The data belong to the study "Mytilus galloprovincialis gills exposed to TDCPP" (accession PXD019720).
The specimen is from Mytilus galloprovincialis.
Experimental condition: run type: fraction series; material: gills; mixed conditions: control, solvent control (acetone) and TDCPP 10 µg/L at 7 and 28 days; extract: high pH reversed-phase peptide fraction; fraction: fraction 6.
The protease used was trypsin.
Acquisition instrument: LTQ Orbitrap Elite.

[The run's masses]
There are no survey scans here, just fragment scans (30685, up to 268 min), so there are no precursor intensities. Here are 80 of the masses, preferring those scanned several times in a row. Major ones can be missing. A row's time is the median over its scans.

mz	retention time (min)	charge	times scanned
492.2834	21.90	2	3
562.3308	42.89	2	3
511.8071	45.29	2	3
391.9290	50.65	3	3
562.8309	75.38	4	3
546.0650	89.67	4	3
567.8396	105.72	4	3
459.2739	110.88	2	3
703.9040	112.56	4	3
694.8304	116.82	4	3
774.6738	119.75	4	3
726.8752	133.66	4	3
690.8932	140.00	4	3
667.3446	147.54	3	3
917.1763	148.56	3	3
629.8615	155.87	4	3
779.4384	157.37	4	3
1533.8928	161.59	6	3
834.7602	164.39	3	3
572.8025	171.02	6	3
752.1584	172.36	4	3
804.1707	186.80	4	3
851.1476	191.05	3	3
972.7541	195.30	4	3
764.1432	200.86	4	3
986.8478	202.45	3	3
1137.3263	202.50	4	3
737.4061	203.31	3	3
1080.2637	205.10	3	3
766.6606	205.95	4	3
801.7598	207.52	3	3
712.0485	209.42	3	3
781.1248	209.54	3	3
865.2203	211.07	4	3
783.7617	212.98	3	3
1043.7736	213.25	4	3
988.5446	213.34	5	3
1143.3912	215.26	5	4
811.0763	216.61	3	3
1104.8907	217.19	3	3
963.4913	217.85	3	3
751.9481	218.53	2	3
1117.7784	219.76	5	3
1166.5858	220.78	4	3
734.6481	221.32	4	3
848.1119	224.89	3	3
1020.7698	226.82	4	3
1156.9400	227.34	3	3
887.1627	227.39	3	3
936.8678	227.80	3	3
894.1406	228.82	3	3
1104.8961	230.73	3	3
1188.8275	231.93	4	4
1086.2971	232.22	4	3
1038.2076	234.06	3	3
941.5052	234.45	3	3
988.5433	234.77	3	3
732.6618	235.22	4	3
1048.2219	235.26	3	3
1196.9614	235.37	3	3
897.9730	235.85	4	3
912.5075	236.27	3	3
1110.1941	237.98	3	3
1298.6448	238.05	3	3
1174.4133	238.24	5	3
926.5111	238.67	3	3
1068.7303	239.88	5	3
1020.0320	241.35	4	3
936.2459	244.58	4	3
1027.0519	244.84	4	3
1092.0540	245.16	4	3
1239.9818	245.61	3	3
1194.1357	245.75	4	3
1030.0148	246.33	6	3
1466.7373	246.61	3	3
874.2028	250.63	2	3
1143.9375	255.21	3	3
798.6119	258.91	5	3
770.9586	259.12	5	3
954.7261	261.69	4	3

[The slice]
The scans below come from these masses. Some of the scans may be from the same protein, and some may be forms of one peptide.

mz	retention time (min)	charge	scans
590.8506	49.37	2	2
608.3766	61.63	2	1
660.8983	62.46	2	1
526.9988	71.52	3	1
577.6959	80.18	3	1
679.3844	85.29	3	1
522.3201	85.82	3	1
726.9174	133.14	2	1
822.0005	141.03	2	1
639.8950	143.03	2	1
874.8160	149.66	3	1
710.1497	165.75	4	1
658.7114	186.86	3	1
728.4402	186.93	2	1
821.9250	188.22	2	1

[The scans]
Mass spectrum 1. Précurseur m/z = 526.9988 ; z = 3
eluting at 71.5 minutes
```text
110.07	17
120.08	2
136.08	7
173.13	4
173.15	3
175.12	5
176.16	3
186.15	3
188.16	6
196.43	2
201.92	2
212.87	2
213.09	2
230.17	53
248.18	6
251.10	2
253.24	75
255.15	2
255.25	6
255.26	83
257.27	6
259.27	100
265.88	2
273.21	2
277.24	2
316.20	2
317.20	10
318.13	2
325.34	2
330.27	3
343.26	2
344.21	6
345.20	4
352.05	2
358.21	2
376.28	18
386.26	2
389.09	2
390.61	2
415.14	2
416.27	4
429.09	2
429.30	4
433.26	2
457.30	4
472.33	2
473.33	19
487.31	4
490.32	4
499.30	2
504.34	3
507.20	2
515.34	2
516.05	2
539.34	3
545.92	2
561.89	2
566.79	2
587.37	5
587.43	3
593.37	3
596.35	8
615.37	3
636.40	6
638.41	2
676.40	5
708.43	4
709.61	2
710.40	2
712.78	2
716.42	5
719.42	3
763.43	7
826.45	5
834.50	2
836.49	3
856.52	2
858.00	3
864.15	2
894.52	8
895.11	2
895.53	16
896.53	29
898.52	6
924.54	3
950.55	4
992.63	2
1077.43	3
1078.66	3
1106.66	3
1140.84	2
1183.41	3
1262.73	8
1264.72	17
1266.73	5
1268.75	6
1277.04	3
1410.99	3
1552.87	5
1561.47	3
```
Ion assignments:
376.28,y1 +K(tmt)
473.33,y2 +P
587.37,y3 +N
716.42,y4 +E
587.43,b1 +(tmt)-K(tmt)
1106.66,b5
1078.66,a5
136.08,Y immonium
230.17,cleaved tag
Top hit: (tmt)-K(tmt)YIENPK(tmt)
How sure: probable, 90%
From: Dynein heavy chain, axonemal (MGAL_10B071738, A0A8B6E1I1)

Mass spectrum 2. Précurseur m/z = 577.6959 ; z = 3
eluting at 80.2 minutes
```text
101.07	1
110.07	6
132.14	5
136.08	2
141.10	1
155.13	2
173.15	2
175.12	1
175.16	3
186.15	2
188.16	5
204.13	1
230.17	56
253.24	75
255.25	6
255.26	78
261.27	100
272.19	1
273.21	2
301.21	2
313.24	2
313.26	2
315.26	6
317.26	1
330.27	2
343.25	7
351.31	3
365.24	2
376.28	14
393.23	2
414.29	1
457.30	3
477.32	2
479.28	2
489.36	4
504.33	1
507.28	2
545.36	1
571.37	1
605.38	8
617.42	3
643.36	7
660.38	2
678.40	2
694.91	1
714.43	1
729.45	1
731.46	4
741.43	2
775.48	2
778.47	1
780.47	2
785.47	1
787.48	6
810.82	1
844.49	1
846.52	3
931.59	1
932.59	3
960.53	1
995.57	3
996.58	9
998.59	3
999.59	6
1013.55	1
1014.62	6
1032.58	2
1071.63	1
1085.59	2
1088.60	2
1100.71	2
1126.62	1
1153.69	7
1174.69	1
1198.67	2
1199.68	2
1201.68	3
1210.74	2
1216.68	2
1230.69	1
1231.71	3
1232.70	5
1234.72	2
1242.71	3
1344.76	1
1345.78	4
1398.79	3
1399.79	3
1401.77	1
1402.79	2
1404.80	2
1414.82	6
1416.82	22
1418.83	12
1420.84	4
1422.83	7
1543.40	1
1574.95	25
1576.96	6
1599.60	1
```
Ion assignments:
376.28,y1 +K(tmt)
489.36,y2 +L
617.42,y3 +Q
731.46,y4 +N
694.91,y8 2+
343.25,b1 +(tmt)-I
457.30,b2 +N
643.36,b4 +AD
1242.71,b7 +K(tmt)NQ
678.40,b8 2+ +L
714.43,y4-NH3
315.26,a1
101.07,Q immonium
230.17,cleaved tag
Top hit: (tmt)-INADK(tmt)NQLK(tmt)
How sure: probable, 90%
From: Dynein heavy chain, axonemal (MGAL_10B071738, A0A8B6E1I1)
Further peaks fit a co-eluting peptide: (tmt)-LK(tmt)GEAGITQK(tmt) (3+, m/z 578.04): y2 504.33, y3 605.38, y5 775.48, y6 846.52, y8 1032.58

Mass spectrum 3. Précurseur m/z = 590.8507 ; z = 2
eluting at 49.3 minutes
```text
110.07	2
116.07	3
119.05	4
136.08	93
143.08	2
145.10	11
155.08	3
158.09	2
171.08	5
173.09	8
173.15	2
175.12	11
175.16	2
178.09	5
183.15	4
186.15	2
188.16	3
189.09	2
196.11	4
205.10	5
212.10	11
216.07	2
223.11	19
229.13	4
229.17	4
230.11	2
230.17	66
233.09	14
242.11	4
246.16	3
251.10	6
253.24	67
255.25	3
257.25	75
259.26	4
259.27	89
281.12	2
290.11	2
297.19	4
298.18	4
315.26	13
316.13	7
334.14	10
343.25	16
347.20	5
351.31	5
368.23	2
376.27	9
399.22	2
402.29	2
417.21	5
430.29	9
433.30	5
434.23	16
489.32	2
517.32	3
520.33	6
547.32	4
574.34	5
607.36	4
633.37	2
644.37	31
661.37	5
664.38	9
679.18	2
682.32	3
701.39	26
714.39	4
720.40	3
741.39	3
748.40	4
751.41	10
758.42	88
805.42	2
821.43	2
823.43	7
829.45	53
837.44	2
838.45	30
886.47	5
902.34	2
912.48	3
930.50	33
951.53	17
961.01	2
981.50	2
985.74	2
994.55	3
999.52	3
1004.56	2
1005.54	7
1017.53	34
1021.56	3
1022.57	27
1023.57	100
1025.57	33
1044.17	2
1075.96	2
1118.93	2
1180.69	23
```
Ion assignments:
376.27,y1 +K(tmt)
433.30,y2 +G
520.33,y3 +S
607.36,y4 +S
664.38,y5 +G
751.41,y6 +S
838.45,y7 +S
343.25,b1 +(tmt)-L
430.29,b2 +S
517.32,b3 +S
574.34,b4 +G
661.37,b5 +S
748.40,b6 +S
805.42,b7 +G
315.26,a1
402.29,a2
489.32,a3
633.37,a5
1180.69,parent
230.17,cleaved tag
Top hit: (tmt)-LSSGSSGK(tmt)
How sure: probable, 90%
From: Dynein heavy chain, axonemal (MGAL_10B071738, A0A8B6E1I1)

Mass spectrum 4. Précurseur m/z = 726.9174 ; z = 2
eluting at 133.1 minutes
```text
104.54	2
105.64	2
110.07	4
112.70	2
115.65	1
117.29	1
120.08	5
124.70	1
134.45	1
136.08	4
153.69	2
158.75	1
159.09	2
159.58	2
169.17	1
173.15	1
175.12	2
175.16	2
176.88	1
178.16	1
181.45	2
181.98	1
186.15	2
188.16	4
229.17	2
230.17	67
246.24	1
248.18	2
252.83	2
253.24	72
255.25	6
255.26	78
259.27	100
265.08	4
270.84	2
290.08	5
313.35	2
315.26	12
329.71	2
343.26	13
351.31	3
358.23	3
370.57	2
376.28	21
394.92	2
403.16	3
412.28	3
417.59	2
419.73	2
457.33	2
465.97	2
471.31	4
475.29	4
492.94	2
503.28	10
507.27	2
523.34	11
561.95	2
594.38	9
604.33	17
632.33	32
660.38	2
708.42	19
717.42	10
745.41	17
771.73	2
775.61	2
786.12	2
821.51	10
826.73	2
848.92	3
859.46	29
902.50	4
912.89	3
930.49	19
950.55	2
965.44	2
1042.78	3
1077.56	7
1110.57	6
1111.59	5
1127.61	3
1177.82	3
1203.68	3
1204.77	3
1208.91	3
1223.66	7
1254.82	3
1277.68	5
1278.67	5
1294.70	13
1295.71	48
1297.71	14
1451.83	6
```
Ion assignments:
376.28,y1 +K(tmt)
523.34,y2 +F
594.38,y3 +A
708.42,y4 +N
821.51,y5 +I
950.55,y6 +E
1110.57,y7 +C(cam)
343.26,b1 +(tmt)-L
503.28,b2 +C(cam)
632.33,b3 +E
745.41,b4 +I
859.46,b5 +N
930.49,b6 +A
1077.56,b7 +F
315.26,a1
475.29,a2
604.33,a3
717.42,a4
902.50,a6
403.16,int. C(cam)EI
120.08,F immonium
230.17,cleaved tag
Top hit: (tmt)-LC(cam)EINAFK(tmt)
How sure: secure, 99%
From: Dynein heavy chain, axonemal (MGAL_10B071738, A0A8B6E1I1)

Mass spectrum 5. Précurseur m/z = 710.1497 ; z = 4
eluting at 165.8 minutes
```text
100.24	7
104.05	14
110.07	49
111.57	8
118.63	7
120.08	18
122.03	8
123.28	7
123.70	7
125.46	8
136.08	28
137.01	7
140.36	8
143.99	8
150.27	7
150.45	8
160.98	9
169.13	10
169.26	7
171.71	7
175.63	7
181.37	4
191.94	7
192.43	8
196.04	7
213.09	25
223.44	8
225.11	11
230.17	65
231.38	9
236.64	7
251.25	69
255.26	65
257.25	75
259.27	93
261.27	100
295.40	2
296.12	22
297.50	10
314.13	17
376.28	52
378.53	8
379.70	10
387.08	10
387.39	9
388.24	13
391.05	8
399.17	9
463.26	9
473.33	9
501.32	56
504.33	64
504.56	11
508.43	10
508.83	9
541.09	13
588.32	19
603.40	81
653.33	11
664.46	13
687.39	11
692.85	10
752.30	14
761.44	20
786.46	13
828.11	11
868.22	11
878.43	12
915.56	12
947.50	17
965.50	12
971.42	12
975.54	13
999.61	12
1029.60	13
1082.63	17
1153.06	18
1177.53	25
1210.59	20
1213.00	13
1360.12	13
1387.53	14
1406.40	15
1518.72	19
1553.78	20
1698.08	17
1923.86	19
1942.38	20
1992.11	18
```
Ion assignments:
376.28,y1 +K(tmt)
504.33,y2 +Q
603.40,y3 +V
1029.60,y7
388.24,b2 +(tmt)-AS
501.32,b3 +I
761.44,b5 +PY
975.54,b7 +VD
473.33,a3
296.12,int. PDT-H2O
314.13,int. PDT
588.32,int. DK(tmt)D
687.39,int. VDK(tmt)D
104.05,M immonium
136.08,Y immonium
230.17,cleaved tag
Top hit: (tmt)-ASIPYVDK(tmt)DMMVPDTIVQK(tmt)
How sure: probable, 90%
From: Adenylate kinase (MGAL_10B092028, A0A8B6H7L7)

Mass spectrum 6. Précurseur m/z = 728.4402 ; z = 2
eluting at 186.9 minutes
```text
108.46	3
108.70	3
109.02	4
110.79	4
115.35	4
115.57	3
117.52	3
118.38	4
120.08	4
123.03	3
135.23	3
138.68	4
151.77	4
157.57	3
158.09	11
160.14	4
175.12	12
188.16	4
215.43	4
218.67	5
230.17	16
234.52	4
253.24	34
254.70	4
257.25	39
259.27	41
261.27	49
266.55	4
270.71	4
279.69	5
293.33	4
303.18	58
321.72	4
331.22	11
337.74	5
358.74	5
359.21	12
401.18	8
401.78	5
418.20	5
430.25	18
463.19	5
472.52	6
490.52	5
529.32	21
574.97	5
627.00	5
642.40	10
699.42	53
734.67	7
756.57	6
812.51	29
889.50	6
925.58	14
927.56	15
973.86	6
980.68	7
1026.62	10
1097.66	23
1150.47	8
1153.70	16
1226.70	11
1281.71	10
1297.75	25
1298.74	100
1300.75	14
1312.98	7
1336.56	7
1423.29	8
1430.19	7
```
Ion assignments:
175.12,y1 +R
303.18,y3 +GA
418.20,y4 +D
927.56,y9
1026.62,y10 +V
1097.66,y11 +A
359.21,b1 +(tmt)-E
430.25,b2 +A
529.32,b3 +V
642.40,b4 +L
699.42,b5 +G
812.51,b6 +L
925.58,b7 +L
1153.70,b9 +LD
158.09,y1-NH3
401.18,y4-NH3
331.22,a1
230.17,cleaved tag
Top hit: (tmt)-EAVLGLLLDGAR
How sure: secure, 99%
From: HECT-type E3 ubiquitin transferase (MGAL_10B066880, A0A8B6G1D3)

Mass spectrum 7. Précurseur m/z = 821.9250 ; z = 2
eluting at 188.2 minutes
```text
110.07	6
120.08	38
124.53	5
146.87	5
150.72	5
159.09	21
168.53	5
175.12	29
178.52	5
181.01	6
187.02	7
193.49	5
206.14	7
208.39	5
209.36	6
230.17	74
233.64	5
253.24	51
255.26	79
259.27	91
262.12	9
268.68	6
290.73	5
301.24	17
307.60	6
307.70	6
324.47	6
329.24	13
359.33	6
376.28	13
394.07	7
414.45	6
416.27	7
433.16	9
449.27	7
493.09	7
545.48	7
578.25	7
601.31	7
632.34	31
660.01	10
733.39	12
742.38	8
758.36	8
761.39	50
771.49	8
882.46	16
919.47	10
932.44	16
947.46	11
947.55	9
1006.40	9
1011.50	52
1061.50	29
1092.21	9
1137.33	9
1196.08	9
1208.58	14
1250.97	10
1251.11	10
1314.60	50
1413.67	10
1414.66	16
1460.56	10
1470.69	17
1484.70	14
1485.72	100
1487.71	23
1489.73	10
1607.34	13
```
Ion assignments:
175.12,y1 +R
882.46,y6
1011.50,y7 +E
1314.60,y10 +STD
329.24,b1 +(tmt)-V
416.27,b2 +S
632.34,b4 +TD
761.39,b5 +E
947.46,b6 +W
1061.50,b7 +N
1208.58,b8 +F
301.24,a1
733.39,a5
919.47,a6
433.16,int. STDE
120.08,F immonium
159.09,W immonium
230.17,cleaved tag
Top hit: (tmt)-VSTDEWNFFLR
How sure: secure, 99%
From: Dynein heavy chain, axonemal (MGAL_10B071738, A0A8B6E1I1)

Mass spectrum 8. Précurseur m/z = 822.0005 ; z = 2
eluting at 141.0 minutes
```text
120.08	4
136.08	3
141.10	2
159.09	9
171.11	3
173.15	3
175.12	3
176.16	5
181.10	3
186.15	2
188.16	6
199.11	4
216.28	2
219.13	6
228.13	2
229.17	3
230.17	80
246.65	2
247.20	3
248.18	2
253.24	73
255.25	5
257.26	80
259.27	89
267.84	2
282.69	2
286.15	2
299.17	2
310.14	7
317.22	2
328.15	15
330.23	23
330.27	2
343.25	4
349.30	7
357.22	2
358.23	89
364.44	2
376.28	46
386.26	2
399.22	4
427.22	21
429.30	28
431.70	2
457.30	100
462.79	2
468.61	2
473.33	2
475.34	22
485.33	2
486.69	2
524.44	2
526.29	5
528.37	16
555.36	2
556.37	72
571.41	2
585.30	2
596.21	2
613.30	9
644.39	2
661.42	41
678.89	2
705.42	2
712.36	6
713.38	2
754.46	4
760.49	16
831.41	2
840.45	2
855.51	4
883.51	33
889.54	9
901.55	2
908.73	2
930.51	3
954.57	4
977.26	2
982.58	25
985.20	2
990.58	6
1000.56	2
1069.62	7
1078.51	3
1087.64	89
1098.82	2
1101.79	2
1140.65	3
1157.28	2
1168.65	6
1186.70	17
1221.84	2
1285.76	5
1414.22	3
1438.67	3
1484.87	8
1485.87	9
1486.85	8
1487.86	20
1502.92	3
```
Ion assignments:
376.28,y1 +K(tmt)
475.34,y2 +V
661.42,y3 +W
760.49,y4 +V
889.54,y5 +E
990.58,y6 +T
1087.64,y7 +P
1186.70,y8 +V
358.23,b1 +(tmt)-Q
457.30,b2 +V
556.37,b3 +V
754.46,b5 +PT
883.51,b6 +E
982.58,b7 +V
1168.65,b8 +W
644.39,y3-NH3
1069.62,y7-H2O
330.23,a1
429.30,a2
528.37,a3
855.51,a6
1140.65,a8
171.11,int. PT-CO
181.10,int. PT-H2O
199.11,int. PT
286.15,int. VW
310.14,int. PTE-H2O
328.15,int. PTE
427.22,int. VPTE
613.30,int. PTEVW
712.36,int. PTEVWV
159.09,W immonium
230.17,cleaved tag
Top hit: (tmt)-QVVPTEVWVK(tmt)
How sure: secure, 99%
From: Adenylate kinase (MGAL_10B092028, A0A8B6H7L7)

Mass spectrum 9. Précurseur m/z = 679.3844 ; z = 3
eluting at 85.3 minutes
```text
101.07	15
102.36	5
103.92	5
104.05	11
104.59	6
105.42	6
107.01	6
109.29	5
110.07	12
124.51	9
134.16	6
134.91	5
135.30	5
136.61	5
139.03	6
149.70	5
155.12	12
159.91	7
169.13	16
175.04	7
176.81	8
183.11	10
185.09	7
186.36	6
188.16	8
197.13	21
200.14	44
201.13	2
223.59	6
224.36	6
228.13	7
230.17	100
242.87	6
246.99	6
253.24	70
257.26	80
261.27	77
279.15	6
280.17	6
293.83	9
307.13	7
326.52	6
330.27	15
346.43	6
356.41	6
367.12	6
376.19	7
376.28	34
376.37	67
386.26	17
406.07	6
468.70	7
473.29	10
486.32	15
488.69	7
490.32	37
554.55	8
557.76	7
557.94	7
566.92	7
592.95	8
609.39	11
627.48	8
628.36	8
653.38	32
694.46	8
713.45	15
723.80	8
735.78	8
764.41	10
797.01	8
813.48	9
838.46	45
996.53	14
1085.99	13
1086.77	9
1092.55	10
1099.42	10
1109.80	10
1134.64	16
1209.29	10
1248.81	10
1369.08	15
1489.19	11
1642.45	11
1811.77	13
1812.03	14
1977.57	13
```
Ion assignments:
376.28,y1 +K(tmt)
490.32,y2 +N
653.38,y3 +Y
838.46,y5 +GQ
996.53,y7 +SA
228.13,b2 +NL
713.45,b4 +QK(tmt)
628.36,b10 2+
473.29,y2-NH3
764.41,y4-NH3
200.14,a2
101.07,Q immonium
104.05,M immonium
230.17,cleaved tag
Top hit: NLQK(tmt)PVMSAGQYNK(tmt)
How sure: secure, 99%
From: Protocadherin Fat 4 (MGAL_10B050667, A0A8B6C553)

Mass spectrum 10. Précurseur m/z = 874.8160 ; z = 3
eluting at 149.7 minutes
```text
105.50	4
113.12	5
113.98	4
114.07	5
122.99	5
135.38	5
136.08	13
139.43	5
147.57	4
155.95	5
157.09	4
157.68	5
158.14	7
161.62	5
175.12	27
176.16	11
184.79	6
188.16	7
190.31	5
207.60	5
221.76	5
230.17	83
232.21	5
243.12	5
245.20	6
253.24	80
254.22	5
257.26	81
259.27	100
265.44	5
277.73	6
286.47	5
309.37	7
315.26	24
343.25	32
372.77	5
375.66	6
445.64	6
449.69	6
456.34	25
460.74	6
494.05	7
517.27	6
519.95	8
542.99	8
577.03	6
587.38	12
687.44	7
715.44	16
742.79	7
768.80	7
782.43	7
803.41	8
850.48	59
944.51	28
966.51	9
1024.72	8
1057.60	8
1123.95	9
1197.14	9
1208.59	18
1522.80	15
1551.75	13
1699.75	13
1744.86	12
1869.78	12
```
Ion assignments:
175.12,y1 +R
850.48,y7
1208.59,y10 +NED
343.25,b1 +(tmt)-I
456.34,b2 +I
587.38,b3 +M
715.44,b4 +Q
944.51,b6 +ND
1057.60,b7 +L
315.26,a1
687.44,a4
136.08,Y immonium
230.17,cleaved tag
Top hit: (tmt)-IIMQNDLK(tmt)NEDATNYILR
How sure: secure, 99%
From: Protocadherin Fat 4 (MGAL_10B050667, A0A8B6C553)

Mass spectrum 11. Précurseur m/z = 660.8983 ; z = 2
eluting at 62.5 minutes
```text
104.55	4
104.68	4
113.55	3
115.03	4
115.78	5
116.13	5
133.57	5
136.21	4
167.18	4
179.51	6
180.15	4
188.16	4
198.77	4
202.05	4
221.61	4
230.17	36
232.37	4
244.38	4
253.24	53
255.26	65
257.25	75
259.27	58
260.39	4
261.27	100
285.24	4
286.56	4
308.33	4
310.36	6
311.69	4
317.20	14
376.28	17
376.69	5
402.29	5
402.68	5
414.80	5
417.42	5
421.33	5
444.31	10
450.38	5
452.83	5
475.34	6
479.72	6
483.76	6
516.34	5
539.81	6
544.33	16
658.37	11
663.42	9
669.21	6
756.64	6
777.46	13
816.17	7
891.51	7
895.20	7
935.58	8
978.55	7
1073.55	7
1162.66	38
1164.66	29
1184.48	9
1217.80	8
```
Ion assignments:
376.28,y1 +K(tmt)
475.34,y2 +V
663.42,y4 +ST
777.46,y5 +N
891.51,y6 +N
317.20,b1 +(tmt)-S
544.33,b3 +LN
658.37,b4 +N
402.29,a2
516.34,a3
230.17,cleaved tag
Top hit: (tmt)-SLNNSTVK(tmt)
How sure: probable, 90%
From: LisH domain-containing protein (MGAL_10B032743, A0A8B6G1G9)

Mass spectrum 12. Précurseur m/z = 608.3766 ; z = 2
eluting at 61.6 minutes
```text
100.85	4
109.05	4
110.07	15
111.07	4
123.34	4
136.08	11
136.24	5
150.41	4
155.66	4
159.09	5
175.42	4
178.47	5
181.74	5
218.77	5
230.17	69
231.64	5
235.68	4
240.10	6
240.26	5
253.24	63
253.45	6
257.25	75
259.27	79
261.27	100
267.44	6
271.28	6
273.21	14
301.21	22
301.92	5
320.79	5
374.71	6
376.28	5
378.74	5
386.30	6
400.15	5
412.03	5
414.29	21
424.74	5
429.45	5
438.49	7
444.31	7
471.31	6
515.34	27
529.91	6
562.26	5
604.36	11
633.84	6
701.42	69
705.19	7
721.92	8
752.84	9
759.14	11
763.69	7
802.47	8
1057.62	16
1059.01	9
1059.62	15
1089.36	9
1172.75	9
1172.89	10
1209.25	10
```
Ion assignments:
376.28,y1 +K(tmt)
604.36,y3 +NN
701.42,y4 +P
802.47,y5 +T
301.21,b1 +(tmt)-A
414.29,b2 +L
515.34,b3 +T
273.21,a1
386.30,a2
230.17,cleaved tag
Top hit: (tmt)-ALTPNNK(tmt)
How sure: probable, 90%
From: LisH domain-containing protein (MGAL_10B032743, A0A8B6G1G9)

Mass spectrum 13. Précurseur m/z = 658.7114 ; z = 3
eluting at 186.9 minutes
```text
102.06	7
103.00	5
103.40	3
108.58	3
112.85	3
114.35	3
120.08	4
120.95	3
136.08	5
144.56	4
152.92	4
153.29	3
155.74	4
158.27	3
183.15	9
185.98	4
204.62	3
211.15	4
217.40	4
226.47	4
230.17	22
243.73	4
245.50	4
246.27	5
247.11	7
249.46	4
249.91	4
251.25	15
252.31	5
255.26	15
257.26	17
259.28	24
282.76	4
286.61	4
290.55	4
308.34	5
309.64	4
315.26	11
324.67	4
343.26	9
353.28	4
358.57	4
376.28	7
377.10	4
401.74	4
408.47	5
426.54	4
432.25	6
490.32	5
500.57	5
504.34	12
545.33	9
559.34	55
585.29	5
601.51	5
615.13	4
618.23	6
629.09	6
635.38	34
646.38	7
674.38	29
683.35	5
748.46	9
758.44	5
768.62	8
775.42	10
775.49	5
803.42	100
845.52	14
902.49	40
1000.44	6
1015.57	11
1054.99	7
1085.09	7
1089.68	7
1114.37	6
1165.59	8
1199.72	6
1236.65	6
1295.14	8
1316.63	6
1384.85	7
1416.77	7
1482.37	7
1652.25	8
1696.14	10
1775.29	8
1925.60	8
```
Ion assignments:
376.28,y1 +K(tmt)
504.34,y2 +Q
635.38,y3 +M
748.46,y4 +I
845.52,y5 +P
432.25,b2 +(tmt)-MA
545.33,b3 +L
674.38,b4 +E
803.42,b5 +E
902.49,b6 +V
1015.57,b7 +I
646.38,a4
775.42,a5
102.06,E immonium
230.17,cleaved tag
Top hit: (tmt)-MALEEVINPIMQK(tmt)
How sure: secure, 99%
From: Ankyrin repeat domain-containing protein 45 (MGAL_10B010104, A0A8B6HC94)

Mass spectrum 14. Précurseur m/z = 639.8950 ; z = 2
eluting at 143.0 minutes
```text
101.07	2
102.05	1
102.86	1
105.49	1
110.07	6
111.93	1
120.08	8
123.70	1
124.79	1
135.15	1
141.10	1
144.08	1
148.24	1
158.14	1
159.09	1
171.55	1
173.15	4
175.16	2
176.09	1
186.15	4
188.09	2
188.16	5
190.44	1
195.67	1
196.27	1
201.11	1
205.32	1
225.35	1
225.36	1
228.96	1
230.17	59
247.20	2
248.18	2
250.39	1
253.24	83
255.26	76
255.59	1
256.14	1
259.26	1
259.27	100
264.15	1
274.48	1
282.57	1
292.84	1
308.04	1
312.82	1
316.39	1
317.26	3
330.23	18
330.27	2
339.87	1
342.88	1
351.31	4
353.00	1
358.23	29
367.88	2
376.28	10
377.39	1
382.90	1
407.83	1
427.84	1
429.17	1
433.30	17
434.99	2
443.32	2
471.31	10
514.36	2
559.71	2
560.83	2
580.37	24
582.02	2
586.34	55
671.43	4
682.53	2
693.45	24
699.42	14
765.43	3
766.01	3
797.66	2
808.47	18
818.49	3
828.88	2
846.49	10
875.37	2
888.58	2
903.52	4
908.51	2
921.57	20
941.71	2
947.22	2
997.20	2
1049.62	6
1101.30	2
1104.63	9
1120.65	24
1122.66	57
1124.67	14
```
Ion assignments:
376.28,y1 +K(tmt)
433.30,y2 +G
580.37,y3 +F
693.45,y4 +L
808.47,y5 +D
921.57,y6 +L
358.23,b1 +(tmt)-Q
471.31,b2 +L
586.34,b3 +D
699.42,b4 +L
846.49,b5 +F
903.52,b6 +G
330.23,a1
443.32,a2
671.43,a4
101.07,Q immonium
120.08,F immonium
230.17,cleaved tag
Top hit: (tmt)-QLDLFGK(tmt)
How sure: secure, 99%
From: Dynein heavy chain, axonemal (MGAL_10B071738, A0A8B6E1I1)

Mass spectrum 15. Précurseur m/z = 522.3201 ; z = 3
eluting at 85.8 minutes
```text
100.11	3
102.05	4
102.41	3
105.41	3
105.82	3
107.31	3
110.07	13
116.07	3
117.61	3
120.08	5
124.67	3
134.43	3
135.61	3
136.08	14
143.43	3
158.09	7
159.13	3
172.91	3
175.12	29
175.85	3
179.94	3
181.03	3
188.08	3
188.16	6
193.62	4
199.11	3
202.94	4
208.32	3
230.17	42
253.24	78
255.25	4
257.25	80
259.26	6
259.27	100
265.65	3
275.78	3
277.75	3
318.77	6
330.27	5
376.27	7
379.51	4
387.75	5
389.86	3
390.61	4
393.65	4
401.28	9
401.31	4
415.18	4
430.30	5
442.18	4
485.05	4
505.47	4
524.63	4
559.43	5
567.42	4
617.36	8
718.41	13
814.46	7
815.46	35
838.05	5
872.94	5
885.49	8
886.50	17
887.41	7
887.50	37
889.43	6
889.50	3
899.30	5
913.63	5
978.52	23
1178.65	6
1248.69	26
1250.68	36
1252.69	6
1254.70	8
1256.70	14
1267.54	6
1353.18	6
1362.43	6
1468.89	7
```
Ion assignments:
175.12,y1 +R
401.28,y3 +LI
617.36,y5 +SE
718.41,y6 +T
815.46,y7 +P
978.52,y8 +Y
158.09,y1-NH3
559.43,a1
102.05,E immonium
136.08,Y immonium
230.17,cleaved tag
Top hit: (tmt)-K(tmt)YPTSELIR
How sure: probable, 95%
From: DUF4455 domain-containing protein (MGAL_10B074286, A0A8B6C920)

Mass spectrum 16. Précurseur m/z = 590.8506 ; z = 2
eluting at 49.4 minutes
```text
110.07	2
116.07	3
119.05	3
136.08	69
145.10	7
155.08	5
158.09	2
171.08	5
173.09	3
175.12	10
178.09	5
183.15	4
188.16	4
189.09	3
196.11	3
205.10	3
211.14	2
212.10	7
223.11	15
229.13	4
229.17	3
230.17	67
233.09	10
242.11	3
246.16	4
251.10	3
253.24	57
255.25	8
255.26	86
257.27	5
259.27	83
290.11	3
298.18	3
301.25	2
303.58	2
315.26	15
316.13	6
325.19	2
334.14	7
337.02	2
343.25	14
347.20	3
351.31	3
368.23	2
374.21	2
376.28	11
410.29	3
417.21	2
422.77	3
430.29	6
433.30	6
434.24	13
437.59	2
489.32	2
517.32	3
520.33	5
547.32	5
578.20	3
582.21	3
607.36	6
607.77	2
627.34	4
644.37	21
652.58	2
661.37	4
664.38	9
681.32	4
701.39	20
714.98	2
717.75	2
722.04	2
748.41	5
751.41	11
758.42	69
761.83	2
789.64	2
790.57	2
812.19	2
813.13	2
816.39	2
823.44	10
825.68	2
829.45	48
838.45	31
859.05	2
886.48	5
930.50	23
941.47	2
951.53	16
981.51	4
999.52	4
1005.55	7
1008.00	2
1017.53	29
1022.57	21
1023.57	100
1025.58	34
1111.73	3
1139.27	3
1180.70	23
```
Same precursor as scan 3 and at about the same time. The peaks in common include that scan's b6, y1, y2, y3, y4, y5, y6 and y7.
Ion assignments:
376.28,y1 +K(tmt)
433.30,y2 +G
520.33,y3 +S
607.36,y4 +S
664.38,y5 +G
751.41,y6 +S
838.45,y7 +S
343.25,b1 +(tmt)-L
430.29,b2 +S
517.32,b3 +S
661.37,b5 +GS
748.41,b6 +S
315.26,a1
489.32,a3
1180.70,parent
230.17,cleaved tag
Top hit: (tmt)-LSSGSSGK(tmt)
How sure: probable, 90%
From: Dynein heavy chain, axonemal (MGAL_10B071738, A0A8B6E1I1)

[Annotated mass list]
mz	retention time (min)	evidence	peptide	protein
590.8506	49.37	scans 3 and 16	(tmt)-LSSGSSGK(tmt)	Dynein heavy chain, axonemal (A0A8B6E1I1)
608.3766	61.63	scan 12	(tmt)-ALTPNNK(tmt)	LisH domain-containing protein (A0A8B6G1G9)
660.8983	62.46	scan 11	(tmt)-SLNNSTVK(tmt)	LisH domain-containing protein (A0A8B6G1G9)
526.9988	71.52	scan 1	(tmt)-K(tmt)YIENPK(tmt)	Dynein heavy chain, axonemal (A0A8B6E1I1)
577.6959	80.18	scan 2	(tmt)-INADK(tmt)NQLK(tmt)	Dynein heavy chain, axonemal (A0A8B6E1I1)
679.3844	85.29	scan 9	NLQK(tmt)PVMSAGQYNK(tmt)	Protocadherin Fat 4 (A0A8B6C553)
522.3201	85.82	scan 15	(tmt)-K(tmt)YPTSELIR	DUF4455 domain-containing protein (A0A8B6C920)
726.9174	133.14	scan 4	(tmt)-LC(cam)EINAFK(tmt)	Dynein heavy chain, axonemal (A0A8B6E1I1)
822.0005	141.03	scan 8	(tmt)-QVVPTEVWVK(tmt)	Adenylate kinase (A0A8B6H7L7)
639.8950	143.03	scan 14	(tmt)-QLDLFGK(tmt)	Dynein heavy chain, axonemal (A0A8B6E1I1)
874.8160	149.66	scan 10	(tmt)-IIMQNDLK(tmt)NEDATNYILR	Protocadherin Fat 4 (A0A8B6C553)
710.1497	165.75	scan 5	(tmt)-ASIPYVDK(tmt)DMMVPDTIVQK(tmt)	Adenylate kinase (A0A8B6H7L7)
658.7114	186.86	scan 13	(tmt)-MALEEVINPIMQK(tmt)	Ankyrin repeat domain-containing protein 45 (A0A8B6HC94)
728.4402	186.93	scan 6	(tmt)-EAVLGLLLDGAR	HECT-type E3 ubiquitin transferase (A0A8B6G1D3)
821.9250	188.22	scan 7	(tmt)-VSTDEWNFFLR	Dynein heavy chain, axonemal (A0A8B6E1I1)

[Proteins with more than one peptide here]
- Scans 1, 2, 3, 4, 7, 14 and 16: 6 peptides of Dynein heavy chain, axonemal (MGAL_10B071738, A0A8B6E1I1). These scans cover residues 1035-1042, 1129-1135, 2866-2872, 3232-3240, 3392-3402 and 3857-3864 of its 4170 residues.
- Scans 5 and 8: 2 peptides of Adenylate kinase (MGAL_10B092028, A0A8B6H7L7). These scans cover residues 111-120 and 316-334 of its 479 residues.
- Scans 9 and 10: 2 peptides of Protocadherin Fat 4 (MGAL_10B050667, A0A8B6C553). These scans cover residues 242-255 and 1466-1483 of its 2999 residues.
- Scans 11 and 12: 2 peptides of LisH domain-containing protein (MGAL_10B032743, A0A8B6G1G9). These scans cover residues 820-826 and 895-902 of its 994 residues.